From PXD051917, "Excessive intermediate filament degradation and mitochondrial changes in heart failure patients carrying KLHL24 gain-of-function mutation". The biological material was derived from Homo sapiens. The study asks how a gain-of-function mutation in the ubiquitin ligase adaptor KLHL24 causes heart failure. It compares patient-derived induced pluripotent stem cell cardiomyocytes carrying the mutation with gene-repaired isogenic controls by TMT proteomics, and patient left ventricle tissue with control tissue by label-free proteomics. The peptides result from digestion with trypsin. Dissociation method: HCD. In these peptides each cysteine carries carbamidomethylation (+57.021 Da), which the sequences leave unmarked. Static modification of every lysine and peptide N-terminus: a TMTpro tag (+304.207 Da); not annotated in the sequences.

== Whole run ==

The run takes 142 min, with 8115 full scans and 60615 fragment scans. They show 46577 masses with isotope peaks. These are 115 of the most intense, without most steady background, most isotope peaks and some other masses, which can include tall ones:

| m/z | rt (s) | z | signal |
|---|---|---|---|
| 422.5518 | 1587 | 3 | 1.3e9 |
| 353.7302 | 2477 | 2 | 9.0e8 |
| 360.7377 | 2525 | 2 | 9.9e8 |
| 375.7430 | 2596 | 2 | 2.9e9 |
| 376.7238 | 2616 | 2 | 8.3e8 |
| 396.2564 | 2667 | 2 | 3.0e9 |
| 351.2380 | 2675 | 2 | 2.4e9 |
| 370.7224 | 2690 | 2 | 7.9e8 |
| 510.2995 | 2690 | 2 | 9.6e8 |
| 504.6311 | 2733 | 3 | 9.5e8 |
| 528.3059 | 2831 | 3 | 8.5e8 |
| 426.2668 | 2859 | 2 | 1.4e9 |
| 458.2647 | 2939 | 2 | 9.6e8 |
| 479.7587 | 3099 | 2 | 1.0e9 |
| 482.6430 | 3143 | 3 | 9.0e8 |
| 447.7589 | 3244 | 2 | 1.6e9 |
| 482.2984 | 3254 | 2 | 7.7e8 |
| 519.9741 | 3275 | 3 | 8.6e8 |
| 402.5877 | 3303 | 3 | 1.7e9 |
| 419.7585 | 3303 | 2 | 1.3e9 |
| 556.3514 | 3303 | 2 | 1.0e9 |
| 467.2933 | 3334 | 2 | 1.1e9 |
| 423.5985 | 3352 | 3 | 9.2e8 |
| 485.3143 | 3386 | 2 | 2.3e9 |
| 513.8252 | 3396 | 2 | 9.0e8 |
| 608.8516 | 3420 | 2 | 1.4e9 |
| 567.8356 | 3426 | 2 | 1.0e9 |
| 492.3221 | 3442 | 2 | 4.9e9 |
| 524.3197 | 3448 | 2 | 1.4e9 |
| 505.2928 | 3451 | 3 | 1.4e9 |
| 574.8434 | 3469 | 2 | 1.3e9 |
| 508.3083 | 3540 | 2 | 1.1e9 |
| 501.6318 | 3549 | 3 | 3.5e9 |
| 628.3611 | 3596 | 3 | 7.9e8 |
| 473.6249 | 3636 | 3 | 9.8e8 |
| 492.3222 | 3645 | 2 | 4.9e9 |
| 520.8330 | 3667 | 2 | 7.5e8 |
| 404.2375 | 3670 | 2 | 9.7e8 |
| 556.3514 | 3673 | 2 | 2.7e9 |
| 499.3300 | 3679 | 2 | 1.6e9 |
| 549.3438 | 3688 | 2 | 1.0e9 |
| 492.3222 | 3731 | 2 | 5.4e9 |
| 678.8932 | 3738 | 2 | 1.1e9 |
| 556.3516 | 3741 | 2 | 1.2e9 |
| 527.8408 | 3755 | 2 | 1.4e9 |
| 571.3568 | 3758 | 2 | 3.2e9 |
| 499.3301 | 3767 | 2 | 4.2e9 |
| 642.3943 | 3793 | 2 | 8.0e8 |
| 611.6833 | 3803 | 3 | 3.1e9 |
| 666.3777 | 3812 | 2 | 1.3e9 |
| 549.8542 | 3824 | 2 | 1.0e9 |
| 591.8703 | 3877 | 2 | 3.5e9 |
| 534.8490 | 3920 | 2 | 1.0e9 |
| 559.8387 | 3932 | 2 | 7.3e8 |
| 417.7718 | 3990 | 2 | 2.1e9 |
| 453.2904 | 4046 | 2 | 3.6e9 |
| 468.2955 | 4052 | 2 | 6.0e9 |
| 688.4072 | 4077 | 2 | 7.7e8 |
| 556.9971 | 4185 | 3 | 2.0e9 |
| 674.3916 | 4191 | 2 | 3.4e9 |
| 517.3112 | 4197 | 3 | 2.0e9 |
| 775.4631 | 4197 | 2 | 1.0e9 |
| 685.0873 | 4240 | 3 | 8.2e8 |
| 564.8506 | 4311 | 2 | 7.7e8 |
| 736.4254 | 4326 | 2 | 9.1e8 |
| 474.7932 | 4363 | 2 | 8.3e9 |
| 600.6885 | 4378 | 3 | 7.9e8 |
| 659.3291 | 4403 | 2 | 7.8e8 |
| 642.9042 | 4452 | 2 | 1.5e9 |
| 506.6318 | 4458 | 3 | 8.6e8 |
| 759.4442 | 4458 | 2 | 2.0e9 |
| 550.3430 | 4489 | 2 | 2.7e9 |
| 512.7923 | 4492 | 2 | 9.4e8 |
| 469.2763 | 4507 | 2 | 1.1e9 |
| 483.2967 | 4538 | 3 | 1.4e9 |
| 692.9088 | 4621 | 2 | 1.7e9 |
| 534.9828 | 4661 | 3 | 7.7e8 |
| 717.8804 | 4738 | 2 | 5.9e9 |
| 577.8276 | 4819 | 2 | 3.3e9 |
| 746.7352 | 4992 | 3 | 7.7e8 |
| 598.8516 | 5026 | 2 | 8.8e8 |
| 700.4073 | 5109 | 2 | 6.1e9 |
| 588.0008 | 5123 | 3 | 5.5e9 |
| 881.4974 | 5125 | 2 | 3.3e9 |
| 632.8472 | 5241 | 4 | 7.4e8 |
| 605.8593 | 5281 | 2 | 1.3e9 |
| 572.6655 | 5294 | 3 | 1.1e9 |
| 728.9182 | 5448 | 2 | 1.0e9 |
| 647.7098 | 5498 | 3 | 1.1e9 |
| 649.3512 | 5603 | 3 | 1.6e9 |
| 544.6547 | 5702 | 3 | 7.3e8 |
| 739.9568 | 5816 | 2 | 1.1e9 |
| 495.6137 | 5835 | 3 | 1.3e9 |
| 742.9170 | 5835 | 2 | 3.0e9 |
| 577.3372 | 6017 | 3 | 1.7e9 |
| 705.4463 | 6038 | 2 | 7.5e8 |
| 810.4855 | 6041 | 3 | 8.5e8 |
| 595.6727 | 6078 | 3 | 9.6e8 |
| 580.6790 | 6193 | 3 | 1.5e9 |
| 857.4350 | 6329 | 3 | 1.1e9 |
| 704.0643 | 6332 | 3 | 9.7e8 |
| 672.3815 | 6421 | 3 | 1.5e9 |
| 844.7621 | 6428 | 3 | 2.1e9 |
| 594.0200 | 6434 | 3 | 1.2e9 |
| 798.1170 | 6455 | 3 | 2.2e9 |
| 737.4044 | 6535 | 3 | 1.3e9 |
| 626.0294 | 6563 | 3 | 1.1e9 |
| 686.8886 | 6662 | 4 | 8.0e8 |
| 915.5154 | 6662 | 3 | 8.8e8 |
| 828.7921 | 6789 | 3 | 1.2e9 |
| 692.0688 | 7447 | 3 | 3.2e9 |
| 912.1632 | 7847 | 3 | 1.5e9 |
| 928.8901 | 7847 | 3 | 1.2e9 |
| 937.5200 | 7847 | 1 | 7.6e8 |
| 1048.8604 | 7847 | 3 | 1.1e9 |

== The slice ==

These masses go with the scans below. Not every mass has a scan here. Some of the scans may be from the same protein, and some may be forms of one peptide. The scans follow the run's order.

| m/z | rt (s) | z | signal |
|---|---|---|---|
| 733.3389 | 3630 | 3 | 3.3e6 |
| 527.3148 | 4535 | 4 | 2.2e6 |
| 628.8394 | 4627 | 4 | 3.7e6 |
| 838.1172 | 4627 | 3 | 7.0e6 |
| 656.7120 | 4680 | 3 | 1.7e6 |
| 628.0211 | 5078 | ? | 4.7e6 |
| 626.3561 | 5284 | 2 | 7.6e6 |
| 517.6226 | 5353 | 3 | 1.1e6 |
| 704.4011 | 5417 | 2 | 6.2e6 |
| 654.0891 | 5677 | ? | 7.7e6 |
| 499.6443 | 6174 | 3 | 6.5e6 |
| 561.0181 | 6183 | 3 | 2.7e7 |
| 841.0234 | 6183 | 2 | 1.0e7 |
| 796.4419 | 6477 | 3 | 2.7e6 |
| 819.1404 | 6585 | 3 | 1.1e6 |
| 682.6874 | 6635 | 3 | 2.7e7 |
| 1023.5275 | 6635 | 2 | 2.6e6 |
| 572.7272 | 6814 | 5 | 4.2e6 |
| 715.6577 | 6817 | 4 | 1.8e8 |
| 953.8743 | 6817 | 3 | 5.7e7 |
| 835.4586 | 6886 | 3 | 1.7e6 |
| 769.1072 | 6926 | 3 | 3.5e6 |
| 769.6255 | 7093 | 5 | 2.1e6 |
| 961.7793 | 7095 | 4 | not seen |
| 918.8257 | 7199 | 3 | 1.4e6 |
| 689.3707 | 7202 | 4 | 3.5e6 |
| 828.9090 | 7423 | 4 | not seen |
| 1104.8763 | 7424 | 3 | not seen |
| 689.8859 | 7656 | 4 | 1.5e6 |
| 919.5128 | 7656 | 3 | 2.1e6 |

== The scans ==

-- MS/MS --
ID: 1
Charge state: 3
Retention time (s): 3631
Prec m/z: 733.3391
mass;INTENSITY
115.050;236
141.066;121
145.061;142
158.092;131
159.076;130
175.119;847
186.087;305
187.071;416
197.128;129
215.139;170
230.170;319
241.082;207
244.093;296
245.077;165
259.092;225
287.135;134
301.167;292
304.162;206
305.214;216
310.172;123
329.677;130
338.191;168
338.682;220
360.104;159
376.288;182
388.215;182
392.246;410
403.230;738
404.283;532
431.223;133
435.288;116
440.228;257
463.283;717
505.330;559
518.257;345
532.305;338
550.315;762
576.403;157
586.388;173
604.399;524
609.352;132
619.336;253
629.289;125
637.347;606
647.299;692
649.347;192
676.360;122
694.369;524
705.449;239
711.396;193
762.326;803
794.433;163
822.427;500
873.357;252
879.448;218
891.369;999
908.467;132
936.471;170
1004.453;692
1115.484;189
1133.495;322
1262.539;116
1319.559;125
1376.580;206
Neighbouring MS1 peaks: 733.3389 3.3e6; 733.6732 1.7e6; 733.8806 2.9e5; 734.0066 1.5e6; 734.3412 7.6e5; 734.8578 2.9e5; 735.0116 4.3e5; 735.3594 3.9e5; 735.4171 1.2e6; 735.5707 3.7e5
Fragment ions: 891.369 is y7, 175.119 is y1, 762.326 is y6, 550.315 is b3, 403.230 is y3, 463.283 is b2, 647.299 is y5, 1004.453 is y8, 637.347 is b4, 694.369 is b5, 822.427 is b6, 187.071 is internal-GE, 392.246 is b1, 518.257 is y4, 532.305 is b3-H2O, 1133.495 is y9, 186.087 is internal-GQ, 244.093 is internal-GGE, 619.336 is b4-H2O, 873.357 is y7-H2O, 115.050 is internal-GG, 259.092 is internal-EE, 879.448 is b7, 305.214 is whole tag, 241.082 is internal-EE-H2O, 1376.580 is y12, 304.162 is y2, 1115.484 is y9-H2O, 936.471 is b8, 245.077 is internal-ED, 794.433 is a6, 360.104 is internal-DED, 145.061 is internal-SG, 287.135 is y2-NH3, 609.352 is a4, 158.092 is y1-NH3, 159.076 is internal-AS, 629.289 is y5-H2O, 1319.559 is y11, 676.360 is b5-H2O, 141.066 is internal-AS-H2O, 435.288 is a2, 1262.539 is y10
Proposed peptides:
1. SASSGQGGEELEDEDVER: 0.99
Source protein: Serine/threonine/tyrosine-interacting-like protein 2 (STYXL2, Q5VZP5)

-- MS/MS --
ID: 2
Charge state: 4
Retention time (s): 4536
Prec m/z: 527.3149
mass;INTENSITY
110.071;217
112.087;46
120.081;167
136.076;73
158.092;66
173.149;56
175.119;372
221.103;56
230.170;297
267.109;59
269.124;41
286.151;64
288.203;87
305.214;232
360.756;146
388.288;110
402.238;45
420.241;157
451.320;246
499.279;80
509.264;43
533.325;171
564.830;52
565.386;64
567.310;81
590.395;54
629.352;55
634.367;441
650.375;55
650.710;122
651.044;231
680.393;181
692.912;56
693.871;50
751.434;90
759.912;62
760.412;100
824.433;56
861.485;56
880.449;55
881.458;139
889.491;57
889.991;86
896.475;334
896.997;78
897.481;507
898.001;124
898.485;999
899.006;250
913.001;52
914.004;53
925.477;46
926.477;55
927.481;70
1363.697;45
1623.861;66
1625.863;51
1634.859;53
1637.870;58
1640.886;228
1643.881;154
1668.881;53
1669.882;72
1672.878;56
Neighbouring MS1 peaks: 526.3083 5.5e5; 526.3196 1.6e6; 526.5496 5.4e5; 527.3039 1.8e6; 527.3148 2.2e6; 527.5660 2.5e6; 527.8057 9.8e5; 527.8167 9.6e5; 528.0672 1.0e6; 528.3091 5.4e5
Fragment ions: 451.320 is y1, 305.214 is whole tag, 120.081 is Imm-F, 360.756 is y3++, 567.310 is b2, 629.352 is b5++, 590.395 is y2-NH3, 564.830 is b4++, 693.871 is b6++, 112.087 is Imm-R-NH3
Proposed peptides:
1. FDKEEEIRK: 0.90
Source protein: Stalled ribosome sensor GCN1 (GCN1, Q92616)

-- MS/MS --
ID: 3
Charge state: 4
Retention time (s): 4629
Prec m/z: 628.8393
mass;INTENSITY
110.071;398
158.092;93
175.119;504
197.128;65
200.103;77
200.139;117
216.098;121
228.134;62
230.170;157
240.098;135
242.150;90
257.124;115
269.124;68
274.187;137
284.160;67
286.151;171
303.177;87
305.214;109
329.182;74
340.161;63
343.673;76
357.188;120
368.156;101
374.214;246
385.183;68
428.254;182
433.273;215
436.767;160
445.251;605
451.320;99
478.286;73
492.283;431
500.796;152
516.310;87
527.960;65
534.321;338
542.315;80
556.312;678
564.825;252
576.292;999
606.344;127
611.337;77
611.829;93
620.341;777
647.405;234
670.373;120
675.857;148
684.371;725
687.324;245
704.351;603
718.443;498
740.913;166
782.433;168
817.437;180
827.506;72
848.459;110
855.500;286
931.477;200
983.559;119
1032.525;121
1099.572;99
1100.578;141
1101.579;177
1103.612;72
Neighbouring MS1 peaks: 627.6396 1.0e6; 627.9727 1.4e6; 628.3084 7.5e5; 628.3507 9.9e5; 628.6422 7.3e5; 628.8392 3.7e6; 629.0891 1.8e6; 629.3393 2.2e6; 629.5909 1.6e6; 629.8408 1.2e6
Fragment ions: 576.292 is y5, 620.341 is b8++, 684.371 is b9++, 556.312 is b7++, 445.251 is y4, 704.351 is y6, 175.119 is y1, 718.443 is b4, 492.283 is b6++, 110.071 is Imm-H, 534.321 is b2, 855.500 is b5, 374.214 is y3, 687.324 is y6-NH3, 647.405 is b3, 433.273 is b1, 931.477 is y8, 428.254 is b5++, 817.437 is y7, 286.151 is y2-NH3, 782.433 is b11-H2O++, 740.913 is b10++, 675.857 is b9-NH3++, 1032.525 is y9, 216.098 is internal-TN, 357.188 is y3-NH3, 983.559 is b6, 200.139 is internal-NL-CO, 257.124 is internal-QQ, 848.459 is b12++, 305.214 is whole tag, 611.829 is b8-NH3++, 158.092 is y1-NH3, 242.150 is internal-QL, 516.310 is b2-H2O, 303.177 is y2, 611.337 is b8-H2O++, 200.103 is internal-AQ, 329.182 is internal-LTN, 827.506 is a5, 385.183 is internal-QQQ, 228.134 is internal-NL
Proposed peptides:
1. QTIAHQQQQLTNLQMAAQR: 0.99
Source protein: Isoform 2 of Poly(U)-binding-splicing factor PUF60 (PUF60, Q9UHX1-2)

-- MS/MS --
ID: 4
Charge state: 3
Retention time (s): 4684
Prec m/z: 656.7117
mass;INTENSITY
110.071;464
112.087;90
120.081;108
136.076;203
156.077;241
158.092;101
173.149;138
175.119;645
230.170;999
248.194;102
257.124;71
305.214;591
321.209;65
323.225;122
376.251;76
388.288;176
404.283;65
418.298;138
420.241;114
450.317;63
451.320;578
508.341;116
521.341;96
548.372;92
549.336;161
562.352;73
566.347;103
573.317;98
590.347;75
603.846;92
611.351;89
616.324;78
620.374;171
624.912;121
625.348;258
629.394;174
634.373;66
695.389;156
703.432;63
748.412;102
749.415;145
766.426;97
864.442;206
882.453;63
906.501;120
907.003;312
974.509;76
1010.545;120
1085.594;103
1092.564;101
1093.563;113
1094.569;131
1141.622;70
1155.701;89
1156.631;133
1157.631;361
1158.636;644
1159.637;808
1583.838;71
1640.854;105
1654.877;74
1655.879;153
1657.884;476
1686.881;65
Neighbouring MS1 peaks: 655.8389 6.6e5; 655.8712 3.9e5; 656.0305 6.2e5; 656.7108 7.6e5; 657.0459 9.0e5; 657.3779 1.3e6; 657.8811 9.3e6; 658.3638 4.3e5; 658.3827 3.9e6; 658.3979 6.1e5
Fragment ions: 175.119 is y1, 305.214 is whole tag, 158.092 is y1-NH3, 112.087 is Imm-R-NH3, 611.351 is b5-NH3++, 974.509 is y8
Proposed peptides:
1. QKEMLQAQLDR: 0.60
Source protein: Stalled ribosome sensor GCN1 (GCN1, Q92616), if the peptide is right

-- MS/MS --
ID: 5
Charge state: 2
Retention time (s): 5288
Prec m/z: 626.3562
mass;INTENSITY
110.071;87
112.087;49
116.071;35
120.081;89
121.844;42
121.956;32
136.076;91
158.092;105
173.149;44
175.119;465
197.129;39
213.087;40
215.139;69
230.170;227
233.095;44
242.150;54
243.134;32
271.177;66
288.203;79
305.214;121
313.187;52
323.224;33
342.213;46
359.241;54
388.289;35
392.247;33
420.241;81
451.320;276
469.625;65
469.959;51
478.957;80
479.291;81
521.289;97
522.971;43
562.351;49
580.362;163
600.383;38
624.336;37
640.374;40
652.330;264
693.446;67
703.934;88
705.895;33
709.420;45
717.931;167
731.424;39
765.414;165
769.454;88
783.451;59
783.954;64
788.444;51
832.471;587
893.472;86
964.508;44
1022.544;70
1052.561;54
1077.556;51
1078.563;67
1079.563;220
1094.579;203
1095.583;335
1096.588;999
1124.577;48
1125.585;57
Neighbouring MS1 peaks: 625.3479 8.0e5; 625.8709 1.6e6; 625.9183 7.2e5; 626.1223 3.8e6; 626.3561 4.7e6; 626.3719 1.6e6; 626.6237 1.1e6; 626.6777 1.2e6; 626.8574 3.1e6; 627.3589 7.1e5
Fragment ions: 832.471 is y7, 175.119 is y1, 652.330 is b3, 765.414 is b4, 305.214 is whole tag, 158.092 is y1-NH3, 521.289 is b2, 893.472 is b5, 420.241 is b1, 288.203 is y2, 271.177 is y2-NH3, 359.241 is y3, 313.187 is internal-LQA, 112.087 is Imm-R-NH3, 342.213 is y3-NH3, 964.508 is b6, 731.424 is y6, 600.383 is y5, 624.336 is a3, 392.247 is a1
Proposed peptides:
1. DTMLQALR: 0.99
Source protein: Stalled ribosome sensor GCN1 (GCN1, Q92616)

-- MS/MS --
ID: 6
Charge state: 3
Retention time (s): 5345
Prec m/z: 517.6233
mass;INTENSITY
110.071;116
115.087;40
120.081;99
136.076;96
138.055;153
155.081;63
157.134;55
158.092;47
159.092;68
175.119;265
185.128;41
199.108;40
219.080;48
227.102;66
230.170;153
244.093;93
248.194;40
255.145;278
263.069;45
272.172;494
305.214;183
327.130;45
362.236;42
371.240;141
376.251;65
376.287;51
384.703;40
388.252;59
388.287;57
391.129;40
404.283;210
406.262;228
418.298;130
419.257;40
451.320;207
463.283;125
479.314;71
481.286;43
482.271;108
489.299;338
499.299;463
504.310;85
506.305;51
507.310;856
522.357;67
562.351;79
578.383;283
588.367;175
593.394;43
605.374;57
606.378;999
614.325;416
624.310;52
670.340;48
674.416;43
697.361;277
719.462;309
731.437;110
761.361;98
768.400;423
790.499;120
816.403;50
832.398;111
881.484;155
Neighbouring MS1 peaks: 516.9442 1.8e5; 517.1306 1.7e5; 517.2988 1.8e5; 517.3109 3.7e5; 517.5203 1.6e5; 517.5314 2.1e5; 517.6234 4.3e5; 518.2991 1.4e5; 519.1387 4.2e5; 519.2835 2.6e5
Fragment ions: 606.378 is b3, 507.310 is b2, 272.172 is y2, 499.299 is y4, 768.400 is y7-CH4SO, 614.325 is y5, 489.299 is b2-H2O, 719.462 is b4, 578.383 is a3, 255.145 is y2-NH3, 697.361 is y6-CH4SO, 175.119 is y1, 406.262 is b1, 305.214 is whole tag, 588.367 is b3-H2O, 881.484 is y8-CH4SO, 371.240 is y3, 790.499 is b5, 832.398 is y7, 482.271 is y4-NH3, 761.361 is y6, 244.093 is internal-DQ, 479.314 is a2, 157.134 is internal-LA-CO, 219.080 is internal-AM(+15.99), 158.092 is y1-NH3, 263.069 is internal-M(+15.99)D, 481.286 is y4-H2O, 185.128 is internal-LA, 391.129 is internal-M(+15.99)DQ
Proposed peptides:
1. TTVLAM(+15.99)DQVPR: 0.99
Source protein: NAD(P) transhydrogenase, mitochondrial (NNT, Q13423)

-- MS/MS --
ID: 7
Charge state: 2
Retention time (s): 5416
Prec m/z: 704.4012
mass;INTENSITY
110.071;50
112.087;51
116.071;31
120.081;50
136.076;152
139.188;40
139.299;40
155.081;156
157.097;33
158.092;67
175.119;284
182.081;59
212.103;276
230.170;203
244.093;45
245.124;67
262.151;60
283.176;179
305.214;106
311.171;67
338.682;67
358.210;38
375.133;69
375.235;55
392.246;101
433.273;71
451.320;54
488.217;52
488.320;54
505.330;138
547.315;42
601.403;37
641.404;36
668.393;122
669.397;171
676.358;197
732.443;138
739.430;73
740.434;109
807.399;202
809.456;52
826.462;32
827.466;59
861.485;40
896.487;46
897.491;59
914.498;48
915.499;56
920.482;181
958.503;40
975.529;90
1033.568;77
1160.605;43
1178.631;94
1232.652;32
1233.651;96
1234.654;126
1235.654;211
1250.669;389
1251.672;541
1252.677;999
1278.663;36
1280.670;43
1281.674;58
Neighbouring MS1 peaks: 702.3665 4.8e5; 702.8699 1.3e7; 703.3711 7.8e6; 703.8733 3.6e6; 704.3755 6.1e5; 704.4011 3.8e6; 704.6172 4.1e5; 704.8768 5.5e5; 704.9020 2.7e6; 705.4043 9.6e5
Fragment ions: 175.119 is y1, 807.399 is b4, 676.358 is b3, 920.482 is b5, 732.443 is y6, 305.214 is whole tag, 975.529 is y8, 1033.568 is b6, 433.273 is b1, 375.133 is internal-NEM, 245.124 is y2-NH3, 158.092 is y1-NH3, 262.151 is y2, 375.235 is y3, 488.320 is y4, 488.217 is internal-NEML, 112.087 is Imm-R-NH3, 547.315 is b2, 861.485 is y7, 958.503 is y8-NH3, 358.210 is y3-NH3, 601.403 is y5
Proposed peptides:
1. QNEMLLLSR: 0.99
Source protein: Serine/threonine/tyrosine-interacting-like protein 2 (STYXL2, Q5VZP5)

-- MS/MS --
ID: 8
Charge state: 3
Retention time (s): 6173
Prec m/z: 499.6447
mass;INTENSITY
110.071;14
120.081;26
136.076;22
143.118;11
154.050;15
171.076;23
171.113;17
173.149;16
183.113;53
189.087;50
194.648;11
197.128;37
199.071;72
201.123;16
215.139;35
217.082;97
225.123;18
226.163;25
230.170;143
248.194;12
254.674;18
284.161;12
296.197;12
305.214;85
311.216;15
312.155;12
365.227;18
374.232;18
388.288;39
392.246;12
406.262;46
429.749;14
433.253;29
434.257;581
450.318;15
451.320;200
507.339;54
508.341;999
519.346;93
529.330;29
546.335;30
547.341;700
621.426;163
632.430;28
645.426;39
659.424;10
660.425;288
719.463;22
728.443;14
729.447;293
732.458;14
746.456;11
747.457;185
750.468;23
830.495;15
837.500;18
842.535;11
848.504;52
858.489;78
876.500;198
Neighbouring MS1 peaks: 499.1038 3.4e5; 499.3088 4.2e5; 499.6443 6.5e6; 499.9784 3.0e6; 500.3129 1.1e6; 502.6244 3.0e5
Fragment ions: 508.341 is y2, 547.341 is b2, 434.257 is b1, 729.447 is b4-H2O, 660.425 is b3, 451.320 is y1, 876.500 is b5, 747.457 is b4, 621.426 is y3, 217.082 is internal-SE, 519.346 is a2, 305.214 is whole tag, 858.489 is b5-H2O, 199.071 is internal-SE-H2O, 183.113 is internal-LS-H2O, 848.504 is a5, 189.087 is internal-SE-CO, 406.262 is a1, 529.330 is b2-H2O, 632.430 is a3, 226.163 is y1++, 750.468 is y4, 719.463 is a4, 837.500 is y5, 254.674 is y2++, 171.113 is internal-LG, 201.123 is internal-LS, 311.216 is y3++, 732.458 is y4-H2O, 143.118 is internal-LG-CO
Proposed peptides:
1. EILSELGK: 0.99
Source protein: Stalled ribosome sensor GCN1 (GCN1, Q92616)

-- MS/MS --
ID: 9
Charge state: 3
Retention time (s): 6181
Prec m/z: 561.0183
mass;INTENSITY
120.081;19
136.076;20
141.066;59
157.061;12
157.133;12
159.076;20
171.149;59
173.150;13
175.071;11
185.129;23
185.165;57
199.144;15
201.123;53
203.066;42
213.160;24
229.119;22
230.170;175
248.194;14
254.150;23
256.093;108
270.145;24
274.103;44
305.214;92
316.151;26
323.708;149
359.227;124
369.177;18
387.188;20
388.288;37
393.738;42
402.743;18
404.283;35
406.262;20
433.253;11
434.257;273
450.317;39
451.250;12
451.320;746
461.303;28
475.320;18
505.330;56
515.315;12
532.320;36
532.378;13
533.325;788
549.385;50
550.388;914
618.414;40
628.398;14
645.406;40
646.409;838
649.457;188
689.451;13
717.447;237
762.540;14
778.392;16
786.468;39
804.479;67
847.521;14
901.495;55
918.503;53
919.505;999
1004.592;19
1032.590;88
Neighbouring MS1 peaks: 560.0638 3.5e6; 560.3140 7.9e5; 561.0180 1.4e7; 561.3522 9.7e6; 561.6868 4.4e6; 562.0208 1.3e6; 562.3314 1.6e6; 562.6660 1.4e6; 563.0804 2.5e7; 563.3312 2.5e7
Fragment ions: 919.505 is b6, 550.388 is y2, 646.409 is b3, 533.325 is b2, 451.320 is y1, 434.257 is b1, 717.447 is b4, 649.457 is y3, 256.093 is internal-ASD-H2O, 305.214 is whole tag, 1032.590 is b7, 804.479 is b5, 141.066 is internal-AS-H2O, 171.149 is internal-VV-CO, 185.165 is internal-VL-CO, 505.330 is a2, 901.495 is b6-H2O, 201.123 is internal-DL-CO, 274.103 is internal-ASD, 203.066 is internal-SD, 618.414 is a3, 786.468 is b5-H2O, 316.151 is internal-SDL, 213.160 is internal-VL, 185.129 is internal-LA, 229.119 is internal-DL, 387.188 is internal-LASD, 159.076 is internal-AS, 406.262 is a1, 1004.592 is a7, 199.144 is internal-VV, 628.398 is b3-H2O, 762.540 is y4, 532.378 is y2-H2O, 689.451 is a4, 157.133 is internal-LA-CO, 515.315 is b2-H2O, 175.071 is internal-SD-CO
Proposed peptides:
1. EVLASDLVVK: 0.99
Source protein: NAD(P) transhydrogenase, mitochondrial (NNT, Q13423)

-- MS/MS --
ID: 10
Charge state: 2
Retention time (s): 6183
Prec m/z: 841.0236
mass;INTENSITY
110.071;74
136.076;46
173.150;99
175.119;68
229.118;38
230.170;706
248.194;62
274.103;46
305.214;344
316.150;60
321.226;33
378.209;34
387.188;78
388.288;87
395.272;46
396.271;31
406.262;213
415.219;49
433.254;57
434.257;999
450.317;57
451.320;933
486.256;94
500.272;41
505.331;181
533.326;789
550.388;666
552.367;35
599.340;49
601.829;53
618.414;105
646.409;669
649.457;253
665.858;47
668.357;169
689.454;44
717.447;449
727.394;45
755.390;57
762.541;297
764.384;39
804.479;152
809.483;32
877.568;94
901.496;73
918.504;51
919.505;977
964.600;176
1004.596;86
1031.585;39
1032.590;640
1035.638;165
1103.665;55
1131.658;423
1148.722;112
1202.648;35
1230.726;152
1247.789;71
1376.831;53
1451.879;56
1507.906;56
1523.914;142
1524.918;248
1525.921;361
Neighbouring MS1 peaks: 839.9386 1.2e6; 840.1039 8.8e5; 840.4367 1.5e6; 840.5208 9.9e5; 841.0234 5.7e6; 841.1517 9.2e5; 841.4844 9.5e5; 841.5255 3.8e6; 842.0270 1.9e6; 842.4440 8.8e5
Same neutral mass as scan 9, in a different charge state and at about the same time. Shared peaks include scan 9's b4, b5, b6, b7, y1, y2, y3 and y4.
Fragment ions: 434.257 is b1, 919.505 is b6, 451.320 is y1, 533.326 is b2, 646.409 is b3, 550.388 is y2, 1032.590 is b7, 717.447 is b4, 1131.658 is b8, 305.214 is whole tag, 762.541 is y4, 649.457 is y3, 406.262 is a1, 505.331 is a2, 964.600 is y6, 1035.638 is y7, 1230.726 is b9, 804.479 is b5, 1148.722 is y8, 618.414 is a3, 877.568 is y5, 1004.596 is a7, 387.188 is internal-LASD, 901.496 is b6-H2O, 1247.789 is y9, 316.150 is internal-SDL, 1103.665 is a8, 415.219 is internal-SDLV, 274.103 is internal-ASD, 689.454 is a4, 229.118 is internal-DL
Proposed peptides:
1. EVLASDLVVK: 0.99
Source protein: NAD(P) transhydrogenase, mitochondrial (NNT, Q13423)

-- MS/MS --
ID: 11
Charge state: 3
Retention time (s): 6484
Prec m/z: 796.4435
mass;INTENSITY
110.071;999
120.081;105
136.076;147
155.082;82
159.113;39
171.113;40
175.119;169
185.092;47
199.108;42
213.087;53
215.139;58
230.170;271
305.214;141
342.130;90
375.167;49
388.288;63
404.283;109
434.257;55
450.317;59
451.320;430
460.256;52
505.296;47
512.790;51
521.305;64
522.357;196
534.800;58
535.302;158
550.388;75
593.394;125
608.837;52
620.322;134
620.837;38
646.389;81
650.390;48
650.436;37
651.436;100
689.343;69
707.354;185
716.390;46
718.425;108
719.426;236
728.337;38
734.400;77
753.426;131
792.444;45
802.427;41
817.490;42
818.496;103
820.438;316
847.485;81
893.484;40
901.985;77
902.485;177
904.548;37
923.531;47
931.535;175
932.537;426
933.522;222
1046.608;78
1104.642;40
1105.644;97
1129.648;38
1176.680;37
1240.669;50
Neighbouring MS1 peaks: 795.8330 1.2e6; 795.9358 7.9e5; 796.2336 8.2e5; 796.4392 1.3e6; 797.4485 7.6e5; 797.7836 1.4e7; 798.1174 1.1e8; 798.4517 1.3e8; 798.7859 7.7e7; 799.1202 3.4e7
Fragment ions: 451.320 is y1, 820.438 is b5, 933.522 is b6, 522.357 is y2, 707.354 is b4, 136.076 is Imm-Y, 305.214 is whole tag, 620.322 is b3, 753.426 is y4, 593.394 is y3, 1046.608 is b7, 689.343 is b4-H2O, 434.257 is b1, 1240.669 is y9, 375.167 is internal-PGYG, 923.531 is y6, 505.296 is b2, 792.444 is a5, 802.427 is b5-H2O, 620.837 is y9++, 1129.648 is b8-H2O
Proposed peptides:
1. EAN(+0.98)SIIITPGYGLCAAK: 0.99
Source protein: NAD(P) transhydrogenase, mitochondrial (NNT, Q13423)

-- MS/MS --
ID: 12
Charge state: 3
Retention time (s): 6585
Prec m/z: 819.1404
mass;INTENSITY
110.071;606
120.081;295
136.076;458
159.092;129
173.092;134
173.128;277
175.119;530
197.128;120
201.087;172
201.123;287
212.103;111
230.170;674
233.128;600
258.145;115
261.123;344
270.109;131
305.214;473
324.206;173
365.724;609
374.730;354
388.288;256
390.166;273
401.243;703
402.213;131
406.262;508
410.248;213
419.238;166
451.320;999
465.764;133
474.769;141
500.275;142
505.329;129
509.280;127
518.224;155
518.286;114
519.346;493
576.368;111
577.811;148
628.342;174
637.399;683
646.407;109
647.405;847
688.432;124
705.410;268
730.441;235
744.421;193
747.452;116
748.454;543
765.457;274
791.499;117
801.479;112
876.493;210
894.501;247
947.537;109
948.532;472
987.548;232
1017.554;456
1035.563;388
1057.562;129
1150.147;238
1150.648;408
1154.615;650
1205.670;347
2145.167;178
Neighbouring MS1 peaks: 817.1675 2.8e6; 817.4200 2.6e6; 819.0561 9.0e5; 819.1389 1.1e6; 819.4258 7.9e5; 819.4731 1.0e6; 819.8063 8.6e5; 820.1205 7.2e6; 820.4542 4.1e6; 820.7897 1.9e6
Fragment ions: 175.119 is y1, 406.262 is b1, 305.214 is whole tag, 120.081 is Imm-F, 705.410 is b4, 876.493 is y8, 419.238 is y3, 402.213 is y3-NH3, 505.329 is b2, 576.368 is b3, 947.537 is b6
Proposed peptides:
1. TVAELEAEKAATITPFR: 0.90
Source protein: NAD(P) transhydrogenase, mitochondrial (NNT, Q13423)
Likely also present: TIQTAESLGVPYEQWK, charge 3, m/z 820.12; its peaks: 451.320 is y1, 519.346 is b2, 637.399 is y2, 647.405 is b3, 748.454 is b4, 765.457 is y3, 894.501 is y4, 948.532 is b6, 1035.563 is b7, 1057.562 is y5, 1154.615 is y6, 1205.670 is b9

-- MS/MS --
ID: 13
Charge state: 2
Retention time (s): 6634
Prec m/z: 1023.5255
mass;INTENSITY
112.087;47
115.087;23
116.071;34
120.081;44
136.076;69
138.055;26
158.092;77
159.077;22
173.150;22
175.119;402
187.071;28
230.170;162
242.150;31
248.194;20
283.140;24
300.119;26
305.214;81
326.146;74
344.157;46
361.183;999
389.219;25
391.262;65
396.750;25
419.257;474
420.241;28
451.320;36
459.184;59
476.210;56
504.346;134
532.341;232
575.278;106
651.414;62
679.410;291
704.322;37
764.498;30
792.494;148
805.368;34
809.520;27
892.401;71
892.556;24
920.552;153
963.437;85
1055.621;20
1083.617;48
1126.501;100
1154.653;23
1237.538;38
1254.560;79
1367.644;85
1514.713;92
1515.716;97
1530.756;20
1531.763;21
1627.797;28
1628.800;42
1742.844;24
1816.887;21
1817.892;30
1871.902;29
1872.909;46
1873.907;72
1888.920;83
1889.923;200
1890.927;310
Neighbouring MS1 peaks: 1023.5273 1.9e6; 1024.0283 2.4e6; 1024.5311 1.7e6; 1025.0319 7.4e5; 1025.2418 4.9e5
Fragment ions: 361.183 is y3, 419.257 is b1, 175.119 is y1, 679.410 is b3, 532.341 is b2, 920.552 is b5, 792.494 is b4, 504.346 is a2, 575.278 is y5, 1126.501 is y10, 1515.716 is y13 M+1, 1514.713 is y13, 963.437 is y9, 1367.644 is y12, 305.214 is whole tag, 1254.560 is y11, 158.092 is y1-NH3, 892.401 is y8, 136.076 is Imm-Y, 391.262 is a1, 651.414 is a3, 459.184 is y4-NH3, 476.210 is y4, 1083.617 is b6, 112.087 is Imm-R-NH3, 344.157 is y3-NH3, 120.081 is Imm-F, 1628.800 is y14 M+1, 1237.538 is y11-NH3, 704.322 is y6, 805.368 is y7, 242.150 is internal-LQ, 764.498 is a4, 187.071 is internal-GE, 1627.797 is y14, 389.219 is internal-FLQ, 892.556 is a5, 1154.653 is b7, 159.077 is internal-AS, 1055.621 is a6
Proposed peptides:
1. NIFLQYASTEVDGER: 0.99
Source protein: Electrogenic aspartate/glutamate antiporter SLC25A12, mitochondrial (SLC25A12, O75746)

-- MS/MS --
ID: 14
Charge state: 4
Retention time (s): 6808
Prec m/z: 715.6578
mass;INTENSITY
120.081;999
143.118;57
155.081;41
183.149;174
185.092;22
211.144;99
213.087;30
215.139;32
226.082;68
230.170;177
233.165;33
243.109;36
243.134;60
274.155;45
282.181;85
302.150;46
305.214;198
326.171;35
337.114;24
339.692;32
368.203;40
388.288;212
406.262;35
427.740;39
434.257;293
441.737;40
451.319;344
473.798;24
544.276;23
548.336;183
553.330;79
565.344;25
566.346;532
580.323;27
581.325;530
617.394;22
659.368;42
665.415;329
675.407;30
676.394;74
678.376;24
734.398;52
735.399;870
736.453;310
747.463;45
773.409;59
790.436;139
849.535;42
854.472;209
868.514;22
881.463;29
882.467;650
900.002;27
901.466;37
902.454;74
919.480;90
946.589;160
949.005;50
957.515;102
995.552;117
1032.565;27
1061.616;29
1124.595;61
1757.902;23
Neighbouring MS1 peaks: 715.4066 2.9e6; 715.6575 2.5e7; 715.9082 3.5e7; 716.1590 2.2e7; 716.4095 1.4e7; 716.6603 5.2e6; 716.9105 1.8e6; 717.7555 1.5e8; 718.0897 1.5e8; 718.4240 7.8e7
Fragment ions: 120.081 is Imm-F, 735.399 is b4, 882.467 is b5, 566.346 is y2, 581.325 is b2, 451.319 is y1, 665.415 is y3, 736.453 is y4, 434.257 is b1, 854.472 is a5, 305.214 is whole tag, 548.336 is y2-H2O, 183.149 is internal-PL-CO, 946.589 is y6, 790.436 is internal-NQKD, 995.552 is b6, 957.515 is b11++, 211.144 is internal-PL, 282.181 is internal-PLA, 553.330 is a2, 676.394 is internal-QKD, 1124.595 is b7, 243.134 is internal-LE, 949.005 is b11-NH3++, 302.150 is internal-FPG, 747.463 is y8++, 849.535 is y5, 155.081 is internal-PG, 243.109 is internal-NQ, 406.262 is a1, 326.171 is internal-DPL, 215.139 is internal-LE-CO, 213.087 is internal-DP, 675.407 is internal-NQK, 1061.616 is y7, 900.002 is b10++, 678.376 is b3, 473.798 is y6++, 544.276 is internal-PGFLE, 868.514 is y10++, 185.092 is internal-DP-CO
Proposed peptides:
1. EFPGFLENQKDPLAVDK: 0.99
Source protein: Protein S100-A10 (S100A10, P60903)

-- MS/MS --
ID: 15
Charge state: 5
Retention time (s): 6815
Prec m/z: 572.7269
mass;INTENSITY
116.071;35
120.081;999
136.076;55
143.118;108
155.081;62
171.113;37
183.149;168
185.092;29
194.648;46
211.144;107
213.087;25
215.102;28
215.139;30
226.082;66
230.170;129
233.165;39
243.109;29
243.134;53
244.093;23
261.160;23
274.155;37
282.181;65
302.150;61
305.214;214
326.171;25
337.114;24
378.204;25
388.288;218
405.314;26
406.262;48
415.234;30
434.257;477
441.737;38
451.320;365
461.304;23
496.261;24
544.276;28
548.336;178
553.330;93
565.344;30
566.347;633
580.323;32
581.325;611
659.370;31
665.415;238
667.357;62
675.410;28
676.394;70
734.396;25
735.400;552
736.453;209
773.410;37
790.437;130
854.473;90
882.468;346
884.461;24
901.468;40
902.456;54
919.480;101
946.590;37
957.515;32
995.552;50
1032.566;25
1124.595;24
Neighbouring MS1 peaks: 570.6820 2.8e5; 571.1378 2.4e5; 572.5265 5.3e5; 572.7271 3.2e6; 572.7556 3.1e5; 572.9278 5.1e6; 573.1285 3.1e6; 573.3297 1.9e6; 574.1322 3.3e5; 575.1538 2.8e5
The same neutral mass as scan 14, in a different charge state and at about the same time. Shared peaks include that scan's b6, b7, b11++, y1, y2, y3, y4 and y6.
Fragment ions: 120.081 is Imm-F, 566.347 is y2, 581.325 is b2, 735.400 is b4, 434.257 is b1, 451.320 is y1, 882.468 is b5, 665.415 is y3, 305.214 is whole tag, 736.453 is y4, 548.336 is y2-H2O, 183.149 is internal-PL-CO, 790.437 is internal-NQKD, 143.118 is internal-AV-CO, 211.144 is internal-PL, 553.330 is a2, 854.473 is a5, 676.394 is internal-QKD, 226.082 is internal-EN-H2O, 282.181 is internal-PLA, 155.081 is internal-PG, 302.150 is internal-FPG, 243.134 is internal-LE, 995.552 is b6, 406.262 is a1, 233.165 is internal-FL-CO, 171.113 is internal-AV, 946.590 is y6, 957.515 is b11++, 215.139 is internal-LE-CO, 415.234 is internal-PGFL, 185.092 is internal-DP-CO, 243.109 is internal-NQ, 215.102 is internal-VD, 675.410 is internal-NQK, 544.276 is internal-PGFLE, 326.171 is internal-DPL, 213.087 is internal-DP, 1124.595 is b7, 244.093 is internal-EN, 261.160 is internal-FL
Proposed peptides:
1. EFPGFLENQKDPLAVDK: 0.99
Source protein: Protein S100-A10 (S100A10, P60903)

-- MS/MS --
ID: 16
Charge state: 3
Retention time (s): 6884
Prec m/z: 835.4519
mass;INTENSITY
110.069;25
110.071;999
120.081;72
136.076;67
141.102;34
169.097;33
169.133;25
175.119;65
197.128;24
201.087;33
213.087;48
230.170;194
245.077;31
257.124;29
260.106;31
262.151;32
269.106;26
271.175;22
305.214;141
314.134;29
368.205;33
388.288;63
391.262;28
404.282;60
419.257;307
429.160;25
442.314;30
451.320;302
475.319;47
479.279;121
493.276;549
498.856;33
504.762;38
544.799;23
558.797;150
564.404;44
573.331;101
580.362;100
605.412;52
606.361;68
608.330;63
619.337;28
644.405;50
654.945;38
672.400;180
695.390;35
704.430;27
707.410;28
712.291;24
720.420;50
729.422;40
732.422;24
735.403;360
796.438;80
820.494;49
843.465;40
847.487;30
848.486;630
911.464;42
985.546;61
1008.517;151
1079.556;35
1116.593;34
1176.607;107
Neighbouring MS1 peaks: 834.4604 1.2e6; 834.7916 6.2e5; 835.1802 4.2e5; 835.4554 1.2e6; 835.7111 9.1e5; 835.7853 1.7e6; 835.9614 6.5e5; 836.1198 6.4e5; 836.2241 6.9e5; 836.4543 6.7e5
Fragment ions: 110.071 is Imm-H, 848.486 is b5, 493.276 is b6++, 735.403 is b4, 451.320 is y1, 1008.517 is y6, 558.797 is b7++, 305.214 is whole tag, 1176.607 is y8, 580.362 is y2, 796.438 is y4, 606.361 is b3, 608.330 is b8++, 985.546 is b6, 820.494 is a5, 213.087 is internal-PD, 475.319 is b2, 911.464 is y5, 504.762 is y6++, 695.390 is y3, 1079.556 is y7, 141.102 is internal-PA-CO, 1116.593 is b7, 169.097 is internal-PA, 245.077 is internal-DE, 314.134 is internal-PDT, 707.410 is a4, 269.106 is internal-HM, 429.160 is internal-PDTD
Proposed peptides:
1. GLMELHMVLPAPDTDEK: 0.99
Source protein: Stalled ribosome sensor GCN1 (GCN1, Q92616)

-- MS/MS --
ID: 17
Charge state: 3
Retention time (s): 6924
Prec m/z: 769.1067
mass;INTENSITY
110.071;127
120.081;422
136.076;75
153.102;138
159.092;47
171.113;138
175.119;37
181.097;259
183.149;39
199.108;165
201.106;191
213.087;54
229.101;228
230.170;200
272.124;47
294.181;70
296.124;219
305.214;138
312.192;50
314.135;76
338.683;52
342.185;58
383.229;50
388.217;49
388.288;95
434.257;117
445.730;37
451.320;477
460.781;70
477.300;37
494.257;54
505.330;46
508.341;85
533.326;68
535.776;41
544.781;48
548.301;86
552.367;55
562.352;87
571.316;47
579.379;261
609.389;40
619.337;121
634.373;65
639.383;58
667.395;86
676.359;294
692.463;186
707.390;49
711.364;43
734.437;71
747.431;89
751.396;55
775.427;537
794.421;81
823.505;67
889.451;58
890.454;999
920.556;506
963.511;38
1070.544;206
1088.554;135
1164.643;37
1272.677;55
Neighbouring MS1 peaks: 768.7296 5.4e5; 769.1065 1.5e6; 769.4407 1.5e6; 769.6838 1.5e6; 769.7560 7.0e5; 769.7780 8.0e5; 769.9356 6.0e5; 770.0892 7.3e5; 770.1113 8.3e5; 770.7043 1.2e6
Fragment ions: 890.454 is b6, 775.427 is b5, 920.556 is y5, 451.320 is y1, 676.359 is b4, 579.379 is y2, 181.097 is internal-PT-H2O, 229.101 is internal-PM, 296.124 is internal-DPT-H2O, 1070.544 is b8-H2O, 201.106 is internal-PM-CO, 692.463 is y3, 199.108 is internal-PT, 305.214 is whole tag, 171.113 is internal-PT-CO, 1088.554 is b8, 619.337 is b3, 434.257 is b1, 747.431 is a5, 562.352 is y2-NH3, 548.301 is b2, 314.135 is internal-DPT, 294.181 is internal-PTL-H2O, 460.781 is y5++, 823.505 is y4, 342.185 is internal-IPM, 1272.677 is b10, 213.087 is internal-DP, 312.192 is internal-PTL, 383.229 is internal-PTLA, 272.124 is internal-GVD, 609.389 is y8++
Proposed peptides:
1. ENAGVDPTLAIPMIQK: 0.99
Source protein: G-patch domain and KOW motifs-containing protein (GPKOW, Q92917)

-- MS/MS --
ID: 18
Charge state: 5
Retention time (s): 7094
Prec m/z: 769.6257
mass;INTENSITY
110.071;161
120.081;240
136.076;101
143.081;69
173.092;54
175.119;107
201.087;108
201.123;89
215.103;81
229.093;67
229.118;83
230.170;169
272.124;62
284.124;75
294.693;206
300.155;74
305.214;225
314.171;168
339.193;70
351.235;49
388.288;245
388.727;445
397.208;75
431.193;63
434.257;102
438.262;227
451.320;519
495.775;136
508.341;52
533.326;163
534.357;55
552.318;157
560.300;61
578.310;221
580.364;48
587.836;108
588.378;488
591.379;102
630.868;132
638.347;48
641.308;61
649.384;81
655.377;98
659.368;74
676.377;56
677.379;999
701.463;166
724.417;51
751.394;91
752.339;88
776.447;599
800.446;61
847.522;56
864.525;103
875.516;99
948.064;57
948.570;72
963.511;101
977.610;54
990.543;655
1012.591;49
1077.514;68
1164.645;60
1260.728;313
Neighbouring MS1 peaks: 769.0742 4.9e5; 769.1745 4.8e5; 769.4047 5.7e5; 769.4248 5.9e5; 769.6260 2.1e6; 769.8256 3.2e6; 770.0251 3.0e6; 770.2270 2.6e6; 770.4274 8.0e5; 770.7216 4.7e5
Fragment ions: 677.379 is b4, 990.543 is b7, 776.447 is b5, 451.320 is y1, 588.378 is y2, 1260.728 is y8, 120.081 is Imm-F, 305.214 is whole tag, 578.310 is b3, 294.693 is y2++, 314.171 is internal-VVD, 701.463 is y3, 110.071 is Imm-H, 630.868 is y8++, 201.087 is internal-AE, 864.525 is y4, 434.257 is b1, 136.076 is Imm-Y, 875.516 is b6, 201.123 is internal-DL-CO, 229.118 is internal-DL, 649.384 is a4, 215.103 is internal-VD, 284.124 is internal-PGE, 397.208 is internal-PGEL, 300.155 is internal-DLA, 659.368 is b4-H2O, 948.570 is y11++ M+1, 143.081 is internal-AA, 229.093 is internal-GGN, 272.124 is internal-AAE, 560.300 is b3-H2O, 800.446 is y16+++, 948.064 is y11++, 847.522 is a6, 534.357 is internal-TK, 977.610 is y5, 173.092 is internal-AE-CO, 724.417 is y13+++, 1012.591 is y12++, 351.235 is y3++
Proposed peptides:
1. EGSVVVDLAAEAGGNFETTKPGELYIHK: 0.99
Source protein: NAD(P) transhydrogenase, mitochondrial (NNT, Q13423)

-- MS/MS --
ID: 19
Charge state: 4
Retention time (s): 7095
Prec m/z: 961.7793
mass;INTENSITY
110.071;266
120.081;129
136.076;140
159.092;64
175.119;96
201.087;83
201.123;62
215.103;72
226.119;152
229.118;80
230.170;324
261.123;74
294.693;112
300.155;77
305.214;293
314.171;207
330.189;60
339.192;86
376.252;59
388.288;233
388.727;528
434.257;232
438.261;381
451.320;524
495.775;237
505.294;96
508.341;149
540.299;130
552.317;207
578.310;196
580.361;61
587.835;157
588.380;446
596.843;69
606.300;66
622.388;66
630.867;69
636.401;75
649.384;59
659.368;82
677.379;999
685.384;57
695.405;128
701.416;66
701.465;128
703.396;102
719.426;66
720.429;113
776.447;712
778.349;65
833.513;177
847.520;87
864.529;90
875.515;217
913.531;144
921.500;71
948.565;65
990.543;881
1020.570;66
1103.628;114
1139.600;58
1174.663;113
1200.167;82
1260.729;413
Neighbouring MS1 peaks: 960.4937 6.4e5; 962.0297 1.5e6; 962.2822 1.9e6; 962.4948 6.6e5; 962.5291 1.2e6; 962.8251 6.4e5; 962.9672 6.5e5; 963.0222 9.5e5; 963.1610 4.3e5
The same neutral mass as scan 18, at another charge and at about the same time. Recurring here: scan 18's b7, y1, y2, y2++, y3, y4, y8 and y8++.
Fragment ions: 677.379 is b4, 990.543 is b7, 776.447 is b5, 451.320 is y1, 588.380 is y2, 1260.729 is y8, 305.214 is whole tag, 110.071 is Imm-H, 434.257 is b1, 875.515 is b6, 314.171 is internal-VVD, 578.310 is b3, 136.076 is Imm-Y, 120.081 is Imm-F, 701.465 is y3, 1103.628 is b8, 1174.663 is b9, 294.693 is y2++, 864.529 is y4, 847.520 is a6, 201.087 is internal-AE, 659.368 is b4-H2O, 1200.167 is y16++, 229.118 is internal-DL, 300.155 is internal-DLA, 215.103 is internal-VD, 630.867 is y8++, 201.123 is internal-DL-CO, 649.384 is a4
Proposed peptides:
1. EGSVVVDLAAEAGGNFETTKPGELYIHK: 0.99
Source protein: NAD(P) transhydrogenase, mitochondrial (NNT, Q13423)

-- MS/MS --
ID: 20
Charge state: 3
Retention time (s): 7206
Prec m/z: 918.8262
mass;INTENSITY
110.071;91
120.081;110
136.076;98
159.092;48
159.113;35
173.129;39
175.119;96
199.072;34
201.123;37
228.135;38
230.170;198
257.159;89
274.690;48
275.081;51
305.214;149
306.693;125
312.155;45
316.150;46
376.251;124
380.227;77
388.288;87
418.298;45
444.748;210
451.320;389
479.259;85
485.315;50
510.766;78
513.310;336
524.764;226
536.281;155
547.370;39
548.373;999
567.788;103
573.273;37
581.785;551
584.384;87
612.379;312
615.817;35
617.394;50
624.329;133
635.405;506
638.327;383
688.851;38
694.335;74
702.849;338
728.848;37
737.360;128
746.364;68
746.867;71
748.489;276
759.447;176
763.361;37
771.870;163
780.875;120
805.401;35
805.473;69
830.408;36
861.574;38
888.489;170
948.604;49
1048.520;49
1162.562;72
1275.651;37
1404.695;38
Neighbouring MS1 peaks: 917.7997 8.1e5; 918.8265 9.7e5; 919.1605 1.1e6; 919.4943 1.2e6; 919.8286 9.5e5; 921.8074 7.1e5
Fragment ions: 548.373 is y2, 581.785 is b7++, 635.405 is y3, 451.320 is y1, 638.327 is b8++, 702.849 is b9++, 513.310 is b2, 612.379 is b3, 748.489 is y4, 524.764 is b6++, 444.748 is b5++, 759.447 is b4, 888.489 is b5, 305.214 is whole tag, 737.360 is b10-H2O++, 306.693 is b3++, 376.251 is b1, 780.875 is b11-H2O++, 120.081 is Imm-F, 110.071 is Imm-H, 257.159 is b2++, 584.384 is a3, 380.227 is b4++, 694.335 is b9-NH3++, 1162.562 is b7, 746.867 is b10++ M+1, 746.364 is b10++, 275.081 is internal-CN, 485.315 is a2, 617.394 is y3-H2O, 948.604 is y6, 1048.520 is b6, 274.690 is y2++, 316.150 is internal-SVE, 173.129 is internal-SI-CO, 861.574 is y5, 228.135 is internal-NL, 1404.695 is b9, 1275.651 is b8, 573.273 is b7-NH3++, 201.123 is internal-SI, 830.408 is b12-H2O++
Proposed peptides:
1. AHVFECNLESSVESIISPK: 0.99
Source protein: Double-strand-break repair protein rad21 homolog (RAD21, O60216)

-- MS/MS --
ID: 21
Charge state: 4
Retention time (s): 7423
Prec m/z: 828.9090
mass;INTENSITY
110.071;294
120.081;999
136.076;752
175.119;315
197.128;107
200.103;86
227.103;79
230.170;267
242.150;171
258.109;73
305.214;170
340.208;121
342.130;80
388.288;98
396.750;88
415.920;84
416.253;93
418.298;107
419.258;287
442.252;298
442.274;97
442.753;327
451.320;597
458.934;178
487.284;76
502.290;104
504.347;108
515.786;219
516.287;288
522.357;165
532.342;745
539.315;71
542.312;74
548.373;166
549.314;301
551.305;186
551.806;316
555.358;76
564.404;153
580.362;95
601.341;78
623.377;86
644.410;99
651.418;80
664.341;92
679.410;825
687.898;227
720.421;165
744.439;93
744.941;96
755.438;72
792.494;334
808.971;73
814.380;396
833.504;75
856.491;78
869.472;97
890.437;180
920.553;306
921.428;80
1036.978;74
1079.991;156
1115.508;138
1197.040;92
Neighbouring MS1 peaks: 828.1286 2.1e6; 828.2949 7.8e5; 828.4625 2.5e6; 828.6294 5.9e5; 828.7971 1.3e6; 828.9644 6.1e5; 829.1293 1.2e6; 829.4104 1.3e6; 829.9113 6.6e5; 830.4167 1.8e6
Relative to scan 13, this peptide measures about 1266.57 Da heavier. The peaks in common include scan 13's b1, b2, b3, b4, b5 and y1.
Fragment ions: 120.081 is Imm-F, 679.410 is b3, 136.076 is Imm-Y, 532.342 is b2, 814.380 is y13++, 792.494 is b4, 175.119 is y1, 920.553 is b5, 549.314 is y4, 419.258 is b1, 890.437 is y7, 242.150 is internal-LQ, 305.214 is whole tag, 1079.991 is y18++, 1115.508 is y19++, 504.347 is a2, 664.341 is y5, 1197.040 is y20++, 921.428 is y15++, 342.130 is internal-PED, 651.418 is a3, 227.103 is internal-PE
Proposed peptides:
1. NIFLQYASTEVDGERYMTPEDFVQR: 0.99
Source protein: Electrogenic aspartate/glutamate antiporter SLC25A12, mitochondrial (SLC25A12, O75746)

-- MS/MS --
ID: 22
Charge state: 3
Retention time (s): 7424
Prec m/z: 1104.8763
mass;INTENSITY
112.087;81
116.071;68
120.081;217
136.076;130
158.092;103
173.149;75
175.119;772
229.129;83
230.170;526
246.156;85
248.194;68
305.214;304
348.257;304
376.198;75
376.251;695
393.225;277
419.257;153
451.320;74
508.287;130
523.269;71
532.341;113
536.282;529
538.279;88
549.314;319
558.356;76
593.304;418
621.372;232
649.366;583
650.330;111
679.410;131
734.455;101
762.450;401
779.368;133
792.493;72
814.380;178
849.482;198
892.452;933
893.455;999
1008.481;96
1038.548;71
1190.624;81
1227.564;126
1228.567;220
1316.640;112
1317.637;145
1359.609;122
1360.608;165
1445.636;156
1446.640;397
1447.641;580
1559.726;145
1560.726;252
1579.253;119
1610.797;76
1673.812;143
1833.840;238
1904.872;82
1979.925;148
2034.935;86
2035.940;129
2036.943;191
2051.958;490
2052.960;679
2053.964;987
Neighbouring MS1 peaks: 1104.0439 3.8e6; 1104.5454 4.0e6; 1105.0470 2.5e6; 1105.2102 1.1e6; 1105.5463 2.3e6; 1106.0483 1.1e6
The same neutral mass as scan 21, in a different charge state and at about the same time. Shared peaks include scan 21's b1, b2, b3, b4, y1, y4 and y13++.
Fragment ions: 175.119 is y1, 549.314 is y4, 305.214 is whole tag, 120.081 is Imm-F, 814.380 is y13++, 419.257 is b1, 679.410 is b3, 136.076 is Imm-Y, 532.341 is b2, 1316.640 is b20-NH3++, 158.092 is y1-NH3, 112.087 is Imm-R-NH3, 792.493 is b4
Proposed peptides:
1. NIFLQYASTEVDGERYMTPEDFVQR: 0.90
Source protein: Electrogenic aspartate/glutamate antiporter SLC25A12, mitochondrial (SLC25A12, O75746)
Likely also present: ACLISMGYDLGEAEFAR, charge 2, m/z 1104.04; its peaks: 246.156 is y2, 393.225 is y3, 536.282 is b2, 593.304 is y5, 649.366 is b3, 762.450 is b4, 779.368 is y7, 849.482 is b5, 892.452 is y8, 1227.564 is y11, 1445.636 is y13

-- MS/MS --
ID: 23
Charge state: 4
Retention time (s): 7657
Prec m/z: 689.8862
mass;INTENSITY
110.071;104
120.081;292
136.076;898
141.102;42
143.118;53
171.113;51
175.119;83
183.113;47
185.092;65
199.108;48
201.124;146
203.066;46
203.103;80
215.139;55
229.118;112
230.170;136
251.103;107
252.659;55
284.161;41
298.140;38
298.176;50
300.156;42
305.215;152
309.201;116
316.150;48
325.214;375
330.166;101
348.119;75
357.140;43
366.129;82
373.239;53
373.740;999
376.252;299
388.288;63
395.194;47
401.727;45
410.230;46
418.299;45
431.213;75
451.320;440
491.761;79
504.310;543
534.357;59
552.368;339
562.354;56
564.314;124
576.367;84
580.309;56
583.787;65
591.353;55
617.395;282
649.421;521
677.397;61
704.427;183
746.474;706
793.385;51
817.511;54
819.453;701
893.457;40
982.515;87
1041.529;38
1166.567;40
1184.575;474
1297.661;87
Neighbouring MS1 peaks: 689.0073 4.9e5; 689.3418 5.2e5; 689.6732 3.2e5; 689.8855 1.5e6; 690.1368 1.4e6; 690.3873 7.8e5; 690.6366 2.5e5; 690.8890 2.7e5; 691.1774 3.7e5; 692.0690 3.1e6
Fragment ions: 373.740 is y4++, 136.076 is Imm-Y, 746.474 is y4, 819.453 is b5, 504.310 is b2, 649.421 is y3, 1184.575 is b8, 451.320 is y1, 325.214 is y3++, 552.368 is y2, 376.252 is b1, 617.395 is b3, 704.427 is b4, 305.215 is whole tag, 201.124 is internal-LS, 229.118 is internal-DI, 251.103 is internal-YS, 330.166 is internal-TLD, 1297.661 is b9, 982.515 is b6, 366.129 is internal-SDY, 203.103 is internal-TT, 348.119 is internal-SDY-H2O, 431.213 is internal-TTLD, 185.092 is internal-TT-H2O, 534.357 is y2-H2O, 215.139 is internal-TL, 817.511 is y5, 171.113 is internal-PT-CO, 199.108 is internal-PT, 316.150 is internal-LSD, 183.113 is internal-LS-H2O, 203.066 is internal-SD, 300.156 is internal-DLA, 1166.567 is b8-H2O, 298.140 is internal-LSD-H2O
Proposed peptides:
1. AQLSDYSDIVTTLDLAPPTK: 0.99
Source protein: Double-strand-break repair protein rad21 homolog (RAD21, O60216)

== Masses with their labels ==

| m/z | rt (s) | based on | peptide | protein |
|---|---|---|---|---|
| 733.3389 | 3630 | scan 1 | SASSGQGGEELEDEDVER | STYXL2 |
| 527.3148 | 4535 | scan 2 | FDKEEEIRK | GCN1 |
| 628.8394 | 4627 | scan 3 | QTIAHQQQQLTNLQMAAQR | PUF60 |
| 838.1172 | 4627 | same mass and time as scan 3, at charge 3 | QTIAHQQQQLTNLQMAAQR | PUF60 |
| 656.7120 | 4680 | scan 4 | QKEMLQAQLDR (uncertain) | GCN1, if the peptide is right |
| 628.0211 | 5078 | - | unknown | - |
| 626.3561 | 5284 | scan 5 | DTMLQALR | GCN1 |
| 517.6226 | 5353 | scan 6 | TTVLAM(+15.99)DQVPR | NNT |
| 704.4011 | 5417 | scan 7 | QNEMLLLSR | STYXL2 |
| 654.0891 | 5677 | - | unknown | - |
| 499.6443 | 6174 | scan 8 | EILSELGK | GCN1 |
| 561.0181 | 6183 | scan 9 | EVLASDLVVK | NNT |
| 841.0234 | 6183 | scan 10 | EVLASDLVVK | NNT |
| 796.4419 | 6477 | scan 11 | EAN(+0.98)SIIITPGYGLCAAK | NNT |
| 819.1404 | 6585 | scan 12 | TVAELEAEKAATITPFR | NNT |
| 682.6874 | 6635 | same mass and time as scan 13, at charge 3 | NIFLQYASTEVDGER | SLC25A12 |
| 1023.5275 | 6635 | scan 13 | NIFLQYASTEVDGER | SLC25A12 |
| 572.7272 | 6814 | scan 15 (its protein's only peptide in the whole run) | EFPGFLENQKDPLAVDK | S100A10 (rests on one peptide) |
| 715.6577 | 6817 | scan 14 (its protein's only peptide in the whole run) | EFPGFLENQKDPLAVDK | S100A10 (rests on one peptide) |
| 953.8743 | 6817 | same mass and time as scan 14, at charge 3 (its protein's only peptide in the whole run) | EFPGFLENQKDPLAVDK | S100A10 (rests on one peptide) |
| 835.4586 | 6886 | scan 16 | GLMELHMVLPAPDTDEK | GCN1 |
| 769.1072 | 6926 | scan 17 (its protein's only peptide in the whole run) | ENAGVDPTLAIPMIQK | GPKOW (rests on one peptide) |
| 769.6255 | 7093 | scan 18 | EGSVVVDLAAEAGGNFETTKPGELYIHK | NNT |
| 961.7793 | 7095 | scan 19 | EGSVVVDLAAEAGGNFETTKPGELYIHK | NNT |
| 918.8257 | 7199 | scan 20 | AHVFECNLESSVESIISPK | RAD21 |
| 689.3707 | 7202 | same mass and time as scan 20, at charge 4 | AHVFECNLESSVESIISPK | RAD21 |
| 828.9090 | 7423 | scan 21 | NIFLQYASTEVDGERYMTPEDFVQR | SLC25A12 |
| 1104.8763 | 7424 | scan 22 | NIFLQYASTEVDGERYMTPEDFVQR | SLC25A12 |
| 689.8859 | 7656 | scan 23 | AQLSDYSDIVTTLDLAPPTK | RAD21 |
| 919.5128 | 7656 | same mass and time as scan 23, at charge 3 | AQLSDYSDIVTTLDLAPPTK | RAD21 |

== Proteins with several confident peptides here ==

- Scans 1 and 7: 2 peptides of Serine/threonine/tyrosine-interacting-like protein 2 (STYXL2, Q5VZP5). These scans cover residues 374-391 and 739-747 of its 1158 residues.
- Scans 2, 5, 8 and 16: 4 peptides of Stalled ribosome sensor GCN1 (GCN1, Q92616). These scans cover residues 28-35, 1105-1121, 1135-1143 and 2402-2409 of its 2671 residues. Scan 4 may belong here too.
- Scans 6, 9, 10, 11, 12, 18 and 19: 5 peptides of NAD(P) transhydrogenase, mitochondrial (NNT, Q13423). These scans cover residues 118-127, 172-182, 339-366, 454-470 and 923-939 of its 1086 residues.
- Scans 13, 21 and 22: 2 peptides of Electrogenic aspartate/glutamate antiporter SLC25A12, mitochondrial (SLC25A12, O75746). These scans cover residues 18-42 of its 678 residues.
- Scans 20 and 23: 2 peptides of Double-strand-break repair protein rad21 homolog (RAD21, O60216). These scans cover residues 30-48 and 339-358 of its 631 residues.